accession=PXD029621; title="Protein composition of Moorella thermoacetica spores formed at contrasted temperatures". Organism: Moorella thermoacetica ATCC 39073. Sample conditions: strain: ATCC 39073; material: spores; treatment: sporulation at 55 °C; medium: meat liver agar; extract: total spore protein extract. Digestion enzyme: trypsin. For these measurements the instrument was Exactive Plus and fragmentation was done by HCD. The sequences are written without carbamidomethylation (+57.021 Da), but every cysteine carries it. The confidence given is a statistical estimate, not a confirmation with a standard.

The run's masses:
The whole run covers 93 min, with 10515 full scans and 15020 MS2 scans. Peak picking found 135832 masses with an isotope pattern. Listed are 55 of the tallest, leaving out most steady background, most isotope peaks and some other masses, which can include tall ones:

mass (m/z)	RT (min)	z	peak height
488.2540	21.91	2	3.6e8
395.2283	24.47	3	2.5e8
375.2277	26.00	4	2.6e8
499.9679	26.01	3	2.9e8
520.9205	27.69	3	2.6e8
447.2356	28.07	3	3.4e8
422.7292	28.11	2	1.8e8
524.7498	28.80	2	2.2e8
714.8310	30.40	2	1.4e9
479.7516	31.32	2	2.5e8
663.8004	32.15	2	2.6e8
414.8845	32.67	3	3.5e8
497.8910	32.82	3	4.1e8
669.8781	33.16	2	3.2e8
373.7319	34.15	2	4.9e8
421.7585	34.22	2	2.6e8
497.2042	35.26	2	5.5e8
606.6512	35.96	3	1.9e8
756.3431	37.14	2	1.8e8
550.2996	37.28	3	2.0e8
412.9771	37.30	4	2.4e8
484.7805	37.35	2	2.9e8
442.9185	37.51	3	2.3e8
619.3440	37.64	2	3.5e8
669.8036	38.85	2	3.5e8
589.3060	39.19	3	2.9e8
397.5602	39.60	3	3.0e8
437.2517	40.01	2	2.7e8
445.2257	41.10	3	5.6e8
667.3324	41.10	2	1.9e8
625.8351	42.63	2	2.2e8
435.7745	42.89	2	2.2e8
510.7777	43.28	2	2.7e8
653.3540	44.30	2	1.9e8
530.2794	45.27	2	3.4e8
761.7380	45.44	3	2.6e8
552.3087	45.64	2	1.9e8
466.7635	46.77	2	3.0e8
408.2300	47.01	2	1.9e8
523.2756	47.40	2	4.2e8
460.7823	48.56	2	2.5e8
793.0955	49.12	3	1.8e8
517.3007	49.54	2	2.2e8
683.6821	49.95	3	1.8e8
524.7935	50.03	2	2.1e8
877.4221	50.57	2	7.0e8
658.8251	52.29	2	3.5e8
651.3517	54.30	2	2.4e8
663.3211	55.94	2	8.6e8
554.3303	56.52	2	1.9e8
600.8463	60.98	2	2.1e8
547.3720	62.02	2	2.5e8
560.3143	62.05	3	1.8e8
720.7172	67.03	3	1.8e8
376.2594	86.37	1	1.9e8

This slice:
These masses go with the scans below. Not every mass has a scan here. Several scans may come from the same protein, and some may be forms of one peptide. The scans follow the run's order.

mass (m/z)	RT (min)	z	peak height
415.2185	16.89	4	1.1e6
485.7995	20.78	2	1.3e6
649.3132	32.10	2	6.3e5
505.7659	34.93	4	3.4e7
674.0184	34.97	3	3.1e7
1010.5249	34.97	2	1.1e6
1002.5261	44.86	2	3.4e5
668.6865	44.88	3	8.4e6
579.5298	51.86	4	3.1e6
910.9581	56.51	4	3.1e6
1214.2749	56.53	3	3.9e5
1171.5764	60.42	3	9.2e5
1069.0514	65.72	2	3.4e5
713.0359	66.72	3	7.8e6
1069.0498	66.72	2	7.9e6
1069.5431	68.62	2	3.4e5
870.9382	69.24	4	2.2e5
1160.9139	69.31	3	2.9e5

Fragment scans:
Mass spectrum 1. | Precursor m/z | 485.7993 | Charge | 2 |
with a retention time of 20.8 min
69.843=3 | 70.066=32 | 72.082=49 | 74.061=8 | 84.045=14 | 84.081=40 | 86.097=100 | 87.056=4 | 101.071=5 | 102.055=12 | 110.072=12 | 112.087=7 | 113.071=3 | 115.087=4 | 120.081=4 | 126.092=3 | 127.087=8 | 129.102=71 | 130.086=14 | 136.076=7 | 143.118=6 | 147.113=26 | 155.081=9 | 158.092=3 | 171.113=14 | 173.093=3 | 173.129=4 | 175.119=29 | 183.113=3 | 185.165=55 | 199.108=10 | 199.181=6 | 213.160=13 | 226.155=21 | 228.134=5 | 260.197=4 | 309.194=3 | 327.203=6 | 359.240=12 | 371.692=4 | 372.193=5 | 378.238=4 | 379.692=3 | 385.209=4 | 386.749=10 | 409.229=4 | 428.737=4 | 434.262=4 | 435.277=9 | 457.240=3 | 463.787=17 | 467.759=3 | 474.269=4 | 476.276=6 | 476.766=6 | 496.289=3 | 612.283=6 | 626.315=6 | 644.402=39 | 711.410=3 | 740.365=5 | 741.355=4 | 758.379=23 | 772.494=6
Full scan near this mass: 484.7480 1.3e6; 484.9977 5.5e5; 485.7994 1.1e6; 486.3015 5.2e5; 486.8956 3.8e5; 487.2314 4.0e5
Ion assignments:
147.113  y1
260.197  y2
434.262  y4
644.402  y6
772.494  y7
386.749  y7²⁺
435.277  y8²⁺
199.108  b2
327.203  b3
711.410  b7
129.102  y1-H2O
130.086  y1-NH3
378.238  y7-NH3²⁺
309.194  b3-H2O
74.061  a1
171.113  a2
385.209  int(PISS)
70.066  imm P
84.081  imm K-NH3
86.097  imm L/I
Sequences that fit:
#1 TPKPISSLK: very strong

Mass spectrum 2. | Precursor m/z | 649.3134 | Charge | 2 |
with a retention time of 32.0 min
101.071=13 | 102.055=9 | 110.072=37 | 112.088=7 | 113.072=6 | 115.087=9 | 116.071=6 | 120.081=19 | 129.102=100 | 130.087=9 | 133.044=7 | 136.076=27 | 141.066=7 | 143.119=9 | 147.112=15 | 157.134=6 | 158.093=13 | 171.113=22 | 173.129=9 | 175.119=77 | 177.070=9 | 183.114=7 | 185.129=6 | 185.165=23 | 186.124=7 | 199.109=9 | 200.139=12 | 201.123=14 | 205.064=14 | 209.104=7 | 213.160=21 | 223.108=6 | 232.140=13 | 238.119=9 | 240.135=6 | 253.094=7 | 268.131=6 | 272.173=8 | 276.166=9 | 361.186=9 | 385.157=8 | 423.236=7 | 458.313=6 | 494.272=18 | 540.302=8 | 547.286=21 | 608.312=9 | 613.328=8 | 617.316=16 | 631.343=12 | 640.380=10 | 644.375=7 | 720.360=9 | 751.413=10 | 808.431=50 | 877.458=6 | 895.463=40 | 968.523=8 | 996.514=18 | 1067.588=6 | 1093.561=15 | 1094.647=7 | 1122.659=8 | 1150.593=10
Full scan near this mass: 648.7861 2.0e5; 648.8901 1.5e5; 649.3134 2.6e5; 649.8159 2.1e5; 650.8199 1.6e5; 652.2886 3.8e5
Ion assignments:
175.119  y1
276.166  y2
423.236  y3
494.272  y4
751.413  y7
808.431  y8
895.463  y9
996.514  y10
1093.561  y11
547.286  y11²⁺
1150.593  y12
205.064  b2
158.093  y1-NH3
877.458  y9-H2O
141.066  b2-CH4SO
238.119  b3-CH4SO
385.157  b4-H2O
177.070  a2
617.316  parent-CH4SO²⁺
112.088  imm R-NH3
120.081  imm F
Sequences that fit:
#1 M(ox)GPTSGTGVAFTR: very strong

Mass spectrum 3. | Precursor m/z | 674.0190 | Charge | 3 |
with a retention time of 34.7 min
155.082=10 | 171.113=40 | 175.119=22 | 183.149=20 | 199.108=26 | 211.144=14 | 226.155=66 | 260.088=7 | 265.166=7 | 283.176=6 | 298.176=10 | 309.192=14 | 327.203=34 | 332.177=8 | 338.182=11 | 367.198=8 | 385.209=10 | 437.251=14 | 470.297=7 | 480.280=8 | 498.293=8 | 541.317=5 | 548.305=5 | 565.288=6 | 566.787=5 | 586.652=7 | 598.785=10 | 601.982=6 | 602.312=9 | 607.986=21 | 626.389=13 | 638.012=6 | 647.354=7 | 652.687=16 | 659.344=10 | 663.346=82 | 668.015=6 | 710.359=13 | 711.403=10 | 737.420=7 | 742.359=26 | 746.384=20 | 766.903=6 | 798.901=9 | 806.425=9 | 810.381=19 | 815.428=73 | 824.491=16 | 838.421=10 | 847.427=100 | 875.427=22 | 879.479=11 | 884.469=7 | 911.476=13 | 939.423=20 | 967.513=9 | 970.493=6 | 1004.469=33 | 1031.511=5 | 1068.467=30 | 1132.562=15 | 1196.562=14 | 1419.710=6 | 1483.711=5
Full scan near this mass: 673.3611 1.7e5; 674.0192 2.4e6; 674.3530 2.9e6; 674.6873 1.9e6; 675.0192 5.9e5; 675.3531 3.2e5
Compared with scan 1, this peptide measures about 1049.45 Da heavier. Shared peaks include that scan's b2, b3 and b7. Moved by the same mass, divided by the ion's charge: that scan's y1 to 1196.562 (y9 here), y4 to 1483.711 (y12 here), y7²⁺ to 911.476 (y15²⁺ here).
Ion assignments:
175.119  y1
338.182  y2
437.251  y3
663.346  y5
332.177  y5²⁺
810.381  y6
939.423  y7
1068.467  y8
1196.562  y9
598.785  y9²⁺
1483.711  y12
742.359  y12²⁺
798.901  y13²⁺
847.427  y14²⁺
565.288  y14³⁺
911.476  y15²⁺
607.986  y15³⁺
199.108  b2
327.203  b3
711.403  b7
824.491  b8
541.317  b10²⁺
746.384  y6-CH4SO
875.427  y7-CH4SO
1004.469  y8-CH4SO
1132.562  y9-CH4SO
566.787  y9-CH4SO²⁺
1419.710  y12-CH4SO
710.359  y12-CH4SO²⁺
766.903  y13-CH4SO²⁺
815.428  y14-CH4SO²⁺
838.421  y14-H2O²⁺
879.479  y15-CH4SO²⁺
309.192  b3-H2O
171.113  a2
652.687  parent-CH4SO³⁺
668.015  parent-H2O³⁺
183.149  int(PI-CO)
211.144  int(PI)
226.155  int(PK)
298.176  int(PIS)
385.209  int(PISS)
498.293  int(PISSL)
626.389  int(PISSLK)
Sequences that fit:
#1 TPKPISSLKEEM(ox)PEVYR: very strong

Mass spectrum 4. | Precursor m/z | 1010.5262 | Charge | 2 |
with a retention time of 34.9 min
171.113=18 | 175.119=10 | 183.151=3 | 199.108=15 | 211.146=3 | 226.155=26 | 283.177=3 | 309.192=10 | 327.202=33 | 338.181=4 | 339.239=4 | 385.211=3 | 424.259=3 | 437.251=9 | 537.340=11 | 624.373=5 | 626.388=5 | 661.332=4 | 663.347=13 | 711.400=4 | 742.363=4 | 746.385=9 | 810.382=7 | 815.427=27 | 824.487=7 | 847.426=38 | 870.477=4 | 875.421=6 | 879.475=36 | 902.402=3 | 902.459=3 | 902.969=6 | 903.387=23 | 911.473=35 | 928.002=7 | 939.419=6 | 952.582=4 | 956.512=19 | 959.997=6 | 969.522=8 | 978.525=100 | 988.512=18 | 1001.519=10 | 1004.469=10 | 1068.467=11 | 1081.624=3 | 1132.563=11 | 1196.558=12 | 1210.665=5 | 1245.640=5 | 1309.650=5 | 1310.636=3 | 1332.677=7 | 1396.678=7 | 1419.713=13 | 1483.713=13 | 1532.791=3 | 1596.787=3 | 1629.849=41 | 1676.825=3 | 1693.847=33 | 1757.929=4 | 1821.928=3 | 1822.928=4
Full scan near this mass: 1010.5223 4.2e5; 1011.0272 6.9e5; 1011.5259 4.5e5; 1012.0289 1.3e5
Same neutral mass as scan 3, at another charge and at about the same time. Recurring here: that scan's y6, y7, y8, y9, y12, y12²⁺, y14²⁺ and y15²⁺.
Ion assignments:
175.119  y1
338.181  y2
437.251  y3
663.347  y5
810.382  y6
939.419  y7
1068.467  y8
1196.558  y9
1309.650  y10
1396.678  y11
1483.713  y12
742.363  y12²⁺
1596.787  y13
1693.847  y14
847.426  y14²⁺
1821.928  y15
911.473  y15²⁺
959.997  y16²⁺
199.108  b2
327.202  b3
424.259  b4
537.340  b5
624.373  b6
711.400  b7
824.487  b8
952.582  b9
1081.624  b10
1210.665  b11
746.385  y6-CH4SO
875.421  y7-CH4SO
1004.469  y8-CH4SO
1132.563  y9-CH4SO
1245.640  y10-CH4SO
1332.677  y11-CH4SO
1419.713  y12-CH4SO
1532.791  y13-CH4SO
1629.849  y14-CH4SO
1676.825  y14-NH3
815.427  y14-CH4SO²⁺
879.475  y15-CH4SO²⁺
902.459  y15-H2O²⁺
902.969  y15-NH3²⁺
928.002  y16-CH4SO²⁺
309.192  b3-H2O
171.113  a2
978.525  parent-CH4SO²⁺
1001.519  parent-H2O²⁺
226.155  int(PK)
339.239  int(KPI)
385.211  int(PISS)
626.388  int(PISSLK)
1822.928  y15 iso1
Sequences that fit:
#1 TPKPISSLKEEM(ox)PEVYR: very strong

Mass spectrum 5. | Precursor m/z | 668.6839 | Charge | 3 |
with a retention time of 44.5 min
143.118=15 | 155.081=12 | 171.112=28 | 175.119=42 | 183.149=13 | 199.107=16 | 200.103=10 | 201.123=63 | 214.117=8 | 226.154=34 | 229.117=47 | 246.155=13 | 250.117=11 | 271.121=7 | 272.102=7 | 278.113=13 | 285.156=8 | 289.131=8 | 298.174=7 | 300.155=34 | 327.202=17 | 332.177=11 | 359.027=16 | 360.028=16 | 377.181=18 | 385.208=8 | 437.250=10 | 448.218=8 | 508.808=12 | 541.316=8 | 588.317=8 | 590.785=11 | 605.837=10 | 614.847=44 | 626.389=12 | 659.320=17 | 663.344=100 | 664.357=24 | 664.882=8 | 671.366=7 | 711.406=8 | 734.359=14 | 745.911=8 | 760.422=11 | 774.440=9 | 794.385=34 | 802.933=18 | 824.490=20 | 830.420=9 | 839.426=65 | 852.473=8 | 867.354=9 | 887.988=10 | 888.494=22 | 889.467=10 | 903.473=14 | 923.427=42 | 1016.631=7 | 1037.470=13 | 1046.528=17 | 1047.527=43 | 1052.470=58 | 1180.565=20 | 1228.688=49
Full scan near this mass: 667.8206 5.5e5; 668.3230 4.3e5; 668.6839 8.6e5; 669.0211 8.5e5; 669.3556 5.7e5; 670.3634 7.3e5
Compared with scan 3, this peptide measures about 16.01 Da lighter. The peaks in common include scan 3's b3, b7, b8, b10²⁺, y1, y3, y5 and y5²⁺. Shifted by that mass, divided by the ion's charge: that scan's y6 to 794.385, y7 to 923.427, y8 to 1052.470, y9 to 1180.565, y9²⁺ to 590.785.
Ion assignments:
175.119  y1
437.250  y3
663.344  y5
332.177  y5²⁺
794.385  y6
923.427  y7
1052.470  y8
1180.565  y9
590.785  y9²⁺
734.359  y12²⁺
839.426  y14²⁺
903.473  y15²⁺
199.107  b2
327.202  b3
711.406  b7
824.490  b8
541.316  b10²⁺
605.837  b11²⁺
830.420  y14-H2O²⁺
171.112  a2
201.123  int(IS)
226.154  int(PK)
229.117  int(EV)
298.174  int(PIS)
385.208  int(PISS)
626.389  int(PISSLK)
Sequences that fit:
#1 TPKPISSLKEEMPEVYR: strong

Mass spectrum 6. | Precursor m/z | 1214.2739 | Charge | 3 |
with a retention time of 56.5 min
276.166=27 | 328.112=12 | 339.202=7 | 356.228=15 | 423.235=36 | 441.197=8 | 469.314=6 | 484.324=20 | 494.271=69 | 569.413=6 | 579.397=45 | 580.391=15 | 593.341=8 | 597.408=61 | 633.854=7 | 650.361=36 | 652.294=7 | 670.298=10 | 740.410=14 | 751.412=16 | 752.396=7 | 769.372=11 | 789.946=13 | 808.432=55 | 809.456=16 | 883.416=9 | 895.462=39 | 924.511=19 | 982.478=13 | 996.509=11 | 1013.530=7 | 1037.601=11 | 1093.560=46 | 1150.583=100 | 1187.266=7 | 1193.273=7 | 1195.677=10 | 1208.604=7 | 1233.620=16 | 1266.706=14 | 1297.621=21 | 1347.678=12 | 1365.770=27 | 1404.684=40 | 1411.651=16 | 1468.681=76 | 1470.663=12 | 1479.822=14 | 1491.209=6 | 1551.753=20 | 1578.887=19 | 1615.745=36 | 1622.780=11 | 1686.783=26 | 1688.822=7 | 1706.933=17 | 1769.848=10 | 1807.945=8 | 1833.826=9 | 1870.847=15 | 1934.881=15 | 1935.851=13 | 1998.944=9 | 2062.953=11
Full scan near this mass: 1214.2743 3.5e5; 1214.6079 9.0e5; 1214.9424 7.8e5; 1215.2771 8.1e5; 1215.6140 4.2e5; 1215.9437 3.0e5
Against scan 2, the neutral mass is about 2343.19 Da heavier. The peaks in common include that scan's y3, y4, y7, y8, y9, y10, y11 and y12.
Ion assignments:
276.166  y2
423.235  y3
494.271  y4
593.341  y5
650.361  y6
751.412  y7
808.432  y8
895.462  y9
996.509  y10
1093.560  y11
1150.583  y12
1297.621  y13
1411.651  y14
1468.681  y15
1615.745  y16
1686.783  y17
1833.826  y18
1934.881  y19
356.228  b3
484.324  b4
597.408  b5
924.511  b8
1037.601  b9
1195.677  b11
1266.706  b12
633.854  b12²⁺
1365.770  b13
1479.822  b14
740.410  b14²⁺
1578.887  b15
789.946  b15²⁺
1706.933  b16
1013.530  b19²⁺
1233.620  y13-CH4SO
1404.684  y15-CH4SO
1551.753  y16-CH4SO
1622.780  y17-CH4SO
1998.944  y20-CH4SO
339.202  b3-NH3
579.397  b5-H2O
569.413  a5
1208.604  parent-NH3³⁺
328.112  int(PDD)
441.197  int(IPDD)
469.314  int(INKI)
Sequences that fit:
#1 KINKIPDDLGTAVNVQTM(ox)AFGNM(ox)GPTSGTGVAFTR: very strong

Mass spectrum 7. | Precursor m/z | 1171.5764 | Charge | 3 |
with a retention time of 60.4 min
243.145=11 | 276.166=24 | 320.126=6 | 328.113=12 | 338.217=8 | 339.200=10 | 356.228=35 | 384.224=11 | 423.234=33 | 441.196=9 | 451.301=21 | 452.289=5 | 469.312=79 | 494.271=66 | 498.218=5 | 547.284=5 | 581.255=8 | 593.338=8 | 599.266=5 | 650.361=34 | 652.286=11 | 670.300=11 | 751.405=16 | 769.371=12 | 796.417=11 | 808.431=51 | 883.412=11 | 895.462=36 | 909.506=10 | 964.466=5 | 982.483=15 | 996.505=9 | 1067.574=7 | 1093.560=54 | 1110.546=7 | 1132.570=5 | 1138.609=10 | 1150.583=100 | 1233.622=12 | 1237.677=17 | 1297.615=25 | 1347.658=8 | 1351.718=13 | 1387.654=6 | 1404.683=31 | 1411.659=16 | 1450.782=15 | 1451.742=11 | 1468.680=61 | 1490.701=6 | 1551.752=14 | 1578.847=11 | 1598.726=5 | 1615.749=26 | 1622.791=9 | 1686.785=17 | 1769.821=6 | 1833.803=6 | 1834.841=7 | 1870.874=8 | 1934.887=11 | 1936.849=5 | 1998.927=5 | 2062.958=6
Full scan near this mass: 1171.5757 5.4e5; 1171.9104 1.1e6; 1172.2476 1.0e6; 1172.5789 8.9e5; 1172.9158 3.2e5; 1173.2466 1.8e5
Compared with scan 6, this peptide measures about 128.09 Da lighter. Shared peaks include scan 6's y10, y11, y12, y13, y14, y15, y16 and y17. Moved by the same mass: that scan's b4 to 356.228 (b3 here), b5 to 469.312 (b4 here), b8 to 796.417 (b7 here), b9 to 909.506 (b8 here), b11 to 1067.574 (b10 here).
Ion assignments:
276.166  y2
423.234  y3
494.271  y4
593.338  y5
650.361  y6
751.405  y7
808.431  y8
895.462  y9
996.505  y10
1093.560  y11
547.284  y11²⁺
1150.583  y12
1297.615  y13
1411.659  y14
1468.680  y15
1615.749  y16
1686.785  y17
356.228  b3
469.312  b4
796.417  b7
909.506  b8
1067.574  b10
1138.609  b11
1237.677  b12
1351.718  b13
1450.782  b14
1578.847  b15
1132.570  y12-H2O
1233.622  y13-CH4SO
1347.658  y14-CH4SO
1404.683  y15-CH4SO
1551.752  y16-CH4SO
1598.726  y16-NH3
1622.791  y17-CH4SO
1769.821  y18-CH4SO
1870.874  y19-CH4SO
1998.927  y20-CH4SO
338.217  b3-H2O
339.200  b3-NH3
451.301  b4-H2O
452.289  b4-NH3
243.145  int(NK)
320.126  int(TM(ox)A)
328.113  int(PDD)
384.224  int(AVNV)
441.196  int(IPDD)
498.218  int(PDDLG)
599.266  int(PDDLGT)
Sequences that fit:
#1 INKIPDDLGTAVNVQTM(ox)AFGNM(ox)GPTSGTGVAFTR: very strong

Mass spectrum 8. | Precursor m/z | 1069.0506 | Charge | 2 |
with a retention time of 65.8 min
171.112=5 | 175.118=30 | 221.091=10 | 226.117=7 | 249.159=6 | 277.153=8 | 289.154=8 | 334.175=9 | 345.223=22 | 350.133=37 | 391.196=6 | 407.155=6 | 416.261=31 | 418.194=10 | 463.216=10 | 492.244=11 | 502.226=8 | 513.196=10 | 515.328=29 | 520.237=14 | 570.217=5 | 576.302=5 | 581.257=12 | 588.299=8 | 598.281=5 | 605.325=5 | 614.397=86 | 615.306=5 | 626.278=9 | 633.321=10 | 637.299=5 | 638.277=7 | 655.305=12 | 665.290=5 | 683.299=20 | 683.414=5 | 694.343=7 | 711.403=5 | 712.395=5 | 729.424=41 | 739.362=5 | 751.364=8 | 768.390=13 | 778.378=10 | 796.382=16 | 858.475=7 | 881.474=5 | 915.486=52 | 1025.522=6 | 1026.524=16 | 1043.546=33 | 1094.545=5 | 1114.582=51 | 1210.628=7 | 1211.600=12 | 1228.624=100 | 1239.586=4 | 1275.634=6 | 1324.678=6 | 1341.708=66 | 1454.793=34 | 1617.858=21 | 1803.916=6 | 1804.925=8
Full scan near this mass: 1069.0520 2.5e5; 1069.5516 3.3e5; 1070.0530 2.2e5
Ion assignments:
175.118  y1
345.223  y3
416.261  y4
515.328  y5
614.397  y6
729.424  y7
915.486  y9
1043.546  y10
1114.582  y11
1228.624  y12
1341.708  y13
1454.793  y14
1617.858  y15
1803.916  y17
171.112  b2
334.175  b3
391.196  b4
520.237  b5
683.299  b6
796.382  b7
1094.545  b10
712.395  y7-NH3
1026.524  y10-NH3
1211.600  y12-NH3
1324.678  y13-NH3
502.226  b5-H2O
665.290  b6-H2O
778.378  b7-H2O
492.244  a5
655.305  a6
768.390  a7
221.091  int(YG)
249.159  int(IY-CO)
277.153  int(IY)
350.133  int(YGE)
463.216  int(IYGE)
513.196  int(YGEY)
1804.925  y17 iso1
Sequences that fit:
#1 GIYGEYLINAQGEDVVAGIR: very strong

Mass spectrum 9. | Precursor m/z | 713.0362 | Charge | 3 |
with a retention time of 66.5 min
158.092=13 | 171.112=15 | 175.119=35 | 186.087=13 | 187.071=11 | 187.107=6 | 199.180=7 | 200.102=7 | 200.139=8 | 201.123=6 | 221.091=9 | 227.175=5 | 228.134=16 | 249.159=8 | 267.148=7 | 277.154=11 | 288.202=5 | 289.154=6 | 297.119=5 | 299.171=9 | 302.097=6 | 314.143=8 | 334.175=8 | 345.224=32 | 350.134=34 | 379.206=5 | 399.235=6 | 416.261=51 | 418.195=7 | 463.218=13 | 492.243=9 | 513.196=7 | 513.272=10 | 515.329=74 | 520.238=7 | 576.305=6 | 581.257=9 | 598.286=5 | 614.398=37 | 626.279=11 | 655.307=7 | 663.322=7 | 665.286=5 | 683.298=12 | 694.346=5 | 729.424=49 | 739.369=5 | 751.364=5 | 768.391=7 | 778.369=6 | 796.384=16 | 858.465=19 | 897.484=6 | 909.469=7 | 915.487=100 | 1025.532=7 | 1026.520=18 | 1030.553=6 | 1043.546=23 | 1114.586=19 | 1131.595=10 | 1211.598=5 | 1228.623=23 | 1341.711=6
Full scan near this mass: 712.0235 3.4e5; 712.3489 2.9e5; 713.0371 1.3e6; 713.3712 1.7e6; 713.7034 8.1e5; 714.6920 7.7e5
Same neutral mass as scan 8, in a different charge state. Recurring here: that scan's y5, y6, y7, y9, y10, y11, y12 and y13.
Ion assignments:
175.119  y1
288.202  y2
345.224  y3
416.261  y4
515.329  y5
614.398  y6
729.424  y7
858.465  y8
915.487  y9
1043.546  y10
1114.586  y11
1228.623  y12
1341.711  y13
171.112  b2
334.175  b3
520.238  b5
683.298  b6
796.384  b7
909.469  b8
158.092  y1-NH3
399.235  y4-NH3
897.484  y9-H2O
1025.532  y10-H2O
1026.520  y10-NH3
513.272  y10-H2O²⁺
1211.598  y12-NH3
665.286  b6-H2O
778.369  b7-H2O
492.243  a5
655.307  a6
768.391  a7
186.087  int(NA)
187.071  int(GE)
199.180  int(LI-CO)
200.102  int(AQ)
200.139  int(IN-CO)
221.091  int(YG)
227.175  int(LI)
228.134  int(IN)
249.159  int(IY-CO)
277.154  int(IY)
299.171  int(INA)
302.097  int(GED)
314.143  int(NAQ)
350.134  int(YGE)
463.218  int(IYGE)
513.196  int(YGEY)
Sequences that fit:
#1 GIYGEYLINAQGEDVVAGIR: very strong

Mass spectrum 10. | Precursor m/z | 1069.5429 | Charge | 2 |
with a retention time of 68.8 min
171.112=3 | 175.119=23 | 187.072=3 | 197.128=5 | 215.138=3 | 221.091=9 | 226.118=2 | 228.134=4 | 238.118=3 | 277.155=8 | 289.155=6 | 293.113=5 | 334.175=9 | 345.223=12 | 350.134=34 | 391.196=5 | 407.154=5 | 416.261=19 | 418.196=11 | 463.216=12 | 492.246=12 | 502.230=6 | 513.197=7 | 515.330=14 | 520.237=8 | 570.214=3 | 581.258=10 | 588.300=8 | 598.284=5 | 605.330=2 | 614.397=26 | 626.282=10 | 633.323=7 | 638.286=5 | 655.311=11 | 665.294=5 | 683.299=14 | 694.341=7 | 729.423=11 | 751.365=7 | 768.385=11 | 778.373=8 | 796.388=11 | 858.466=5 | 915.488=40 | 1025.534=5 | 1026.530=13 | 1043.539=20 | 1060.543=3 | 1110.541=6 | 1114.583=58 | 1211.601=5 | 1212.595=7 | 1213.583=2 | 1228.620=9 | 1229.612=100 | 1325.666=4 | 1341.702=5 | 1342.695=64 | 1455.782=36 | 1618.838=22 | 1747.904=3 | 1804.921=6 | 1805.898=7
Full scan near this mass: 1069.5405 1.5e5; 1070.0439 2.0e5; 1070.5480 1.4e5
Against scan 9, the neutral mass is about 0.98 Da heavier. Recurring here: scan 9's y4, y5, y6, y7, y8, y9, y10 and y11. Shifted by that mass: that scan's y12 to 1229.612, y13 to 1342.695.
Ion assignments:
175.119  y1
345.223  y3
416.261  y4
515.330  y5
614.397  y6
729.423  y7
858.466  y8
915.488  y9
1043.539  y10
1114.583  y11
1229.612  y12
1342.695  y13
1455.782  y14
1618.838  y15
1804.921  y17
171.112  b2
334.175  b3
391.196  b4
520.237  b5
683.299  b6
796.388  b7
1025.534  y10-H2O
1026.530  y10-NH3
1211.601  y12-H2O
1212.595  y12-NH3
1325.666  y13-NH3
502.230  b5-H2O
665.294  b6-H2O
778.373  b7-H2O
492.246  a5
655.311  a6
1060.543  parent-H2O²⁺
187.072  int(GE)
221.091  int(YG)
228.134  int(VAG)
277.155  int(IY)
293.113  int(EY)
350.134  int(YGE)
463.216  int(IYGE)
513.197  int(YGEY)
Sequences that fit:
#1 GIYGEYLIN(deam)AQGEDVVAGIR: very strong

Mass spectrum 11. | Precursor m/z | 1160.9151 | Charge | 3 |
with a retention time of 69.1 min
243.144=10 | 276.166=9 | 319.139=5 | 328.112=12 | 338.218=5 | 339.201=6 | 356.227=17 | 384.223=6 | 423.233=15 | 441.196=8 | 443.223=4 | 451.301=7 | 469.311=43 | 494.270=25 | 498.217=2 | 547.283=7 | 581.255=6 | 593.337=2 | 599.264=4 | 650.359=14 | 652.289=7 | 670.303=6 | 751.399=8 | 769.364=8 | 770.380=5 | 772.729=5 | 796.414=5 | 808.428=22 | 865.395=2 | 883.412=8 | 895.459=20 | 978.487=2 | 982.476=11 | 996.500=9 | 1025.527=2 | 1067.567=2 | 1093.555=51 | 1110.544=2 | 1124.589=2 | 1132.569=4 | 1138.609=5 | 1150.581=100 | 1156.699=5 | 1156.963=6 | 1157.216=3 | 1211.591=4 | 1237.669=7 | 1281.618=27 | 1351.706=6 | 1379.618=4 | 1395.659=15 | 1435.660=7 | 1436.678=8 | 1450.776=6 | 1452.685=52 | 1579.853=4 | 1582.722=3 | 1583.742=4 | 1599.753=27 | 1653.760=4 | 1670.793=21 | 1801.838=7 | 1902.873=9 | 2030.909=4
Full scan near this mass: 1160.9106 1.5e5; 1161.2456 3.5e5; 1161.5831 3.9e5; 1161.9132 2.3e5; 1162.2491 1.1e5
Relative to scan 7, the neutral mass is about 31.98 Da lighter. The peaks in common include that scan's y6, y7, y8, y9, y10, y11, y11²⁺ and y12.
Ion assignments:
276.166  y2
423.233  y3
494.270  y4
593.337  y5
650.359  y6
751.399  y7
808.428  y8
895.459  y9
996.500  y10
1093.555  y11
547.283  y11²⁺
1150.581  y12
1281.618  y13
1395.659  y14
1452.685  y15
1599.753  y16
1670.793  y17
1801.838  y18
1902.873  y19
356.227  b3
469.311  b4
796.414  b7
1067.567  b10
1138.609  b11
1237.669  b12
1351.706  b13
1450.776  b14
978.487  y10-H2O
1132.569  y12-H2O
1435.660  y15-NH3
1582.722  y16-NH3
1653.760  y17-NH3
338.218  b3-H2O
339.201  b3-NH3
451.301  b4-H2O
243.144  int(NK)
319.139  int(FGN)
328.112  int(PDD)
384.223  int(AVNV)
441.196  int(IPDD)
443.223  int(NVQT)
498.217  int(PDDLG)
599.264  int(PDDLGT)
Sequences that fit:
#1 INKIPDDLGTAVNVQTMAFGNMGPTSGTGVAFTR: very strong

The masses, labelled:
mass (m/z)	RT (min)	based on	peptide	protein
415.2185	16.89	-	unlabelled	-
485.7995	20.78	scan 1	TPKPISSLK	Pyruvate, phosphate dikinase (Q2RKV2)
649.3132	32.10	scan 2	M(ox)GPTSGTGVAFTR	Pyruvate, phosphate dikinase (Q2RKV2)
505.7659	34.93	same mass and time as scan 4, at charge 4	TPKPISSLKEEM(ox)PEVYR	Pyruvate, phosphate dikinase (Q2RKV2)
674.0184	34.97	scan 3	TPKPISSLKEEM(ox)PEVYR	Pyruvate, phosphate dikinase (Q2RKV2)
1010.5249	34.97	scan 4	TPKPISSLKEEM(ox)PEVYR	Pyruvate, phosphate dikinase (Q2RKV2)
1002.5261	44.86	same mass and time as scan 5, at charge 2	TPKPISSLKEEMPEVYR	Pyruvate, phosphate dikinase (Q2RKV2)
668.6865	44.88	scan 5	TPKPISSLKEEMPEVYR	Pyruvate, phosphate dikinase (Q2RKV2)
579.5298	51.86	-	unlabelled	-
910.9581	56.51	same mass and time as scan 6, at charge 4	KINKIPDDLGTAVNVQTM(ox)AFGNM(ox)GPTSGTGVAFTR	Pyruvate, phosphate dikinase (Q2RKV2)
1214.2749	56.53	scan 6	KINKIPDDLGTAVNVQTM(ox)AFGNM(ox)GPTSGTGVAFTR	Pyruvate, phosphate dikinase (Q2RKV2)
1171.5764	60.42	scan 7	INKIPDDLGTAVNVQTM(ox)AFGNM(ox)GPTSGTGVAFTR	Pyruvate, phosphate dikinase (Q2RKV2)
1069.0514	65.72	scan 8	GIYGEYLINAQGEDVVAGIR	Pyruvate, phosphate dikinase (Q2RKV2)
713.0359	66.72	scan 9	GIYGEYLINAQGEDVVAGIR	Pyruvate, phosphate dikinase (Q2RKV2)
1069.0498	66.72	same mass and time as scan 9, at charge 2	GIYGEYLINAQGEDVVAGIR	Pyruvate, phosphate dikinase (Q2RKV2)
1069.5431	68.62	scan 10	GIYGEYLIN(deam)AQGEDVVAGIR	Pyruvate, phosphate dikinase (Q2RKV2)
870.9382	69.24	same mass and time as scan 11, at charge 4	INKIPDDLGTAVNVQTMAFGNMGPTSGTGVAFTR	Pyruvate, phosphate dikinase (Q2RKV2)
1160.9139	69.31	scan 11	INKIPDDLGTAVNVQTMAFGNMGPTSGTGVAFTR	Pyruvate, phosphate dikinase (Q2RKV2)

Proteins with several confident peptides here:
- Scans 1, 2, 3, 4, 5, 6, 7, 8, 9, 10 and 11: 6 peptides of Pyruvate, phosphate dikinase (Moth_0607, Q2RKV2). These scans cover residues 226-260 and 268-304 of its 884 residues.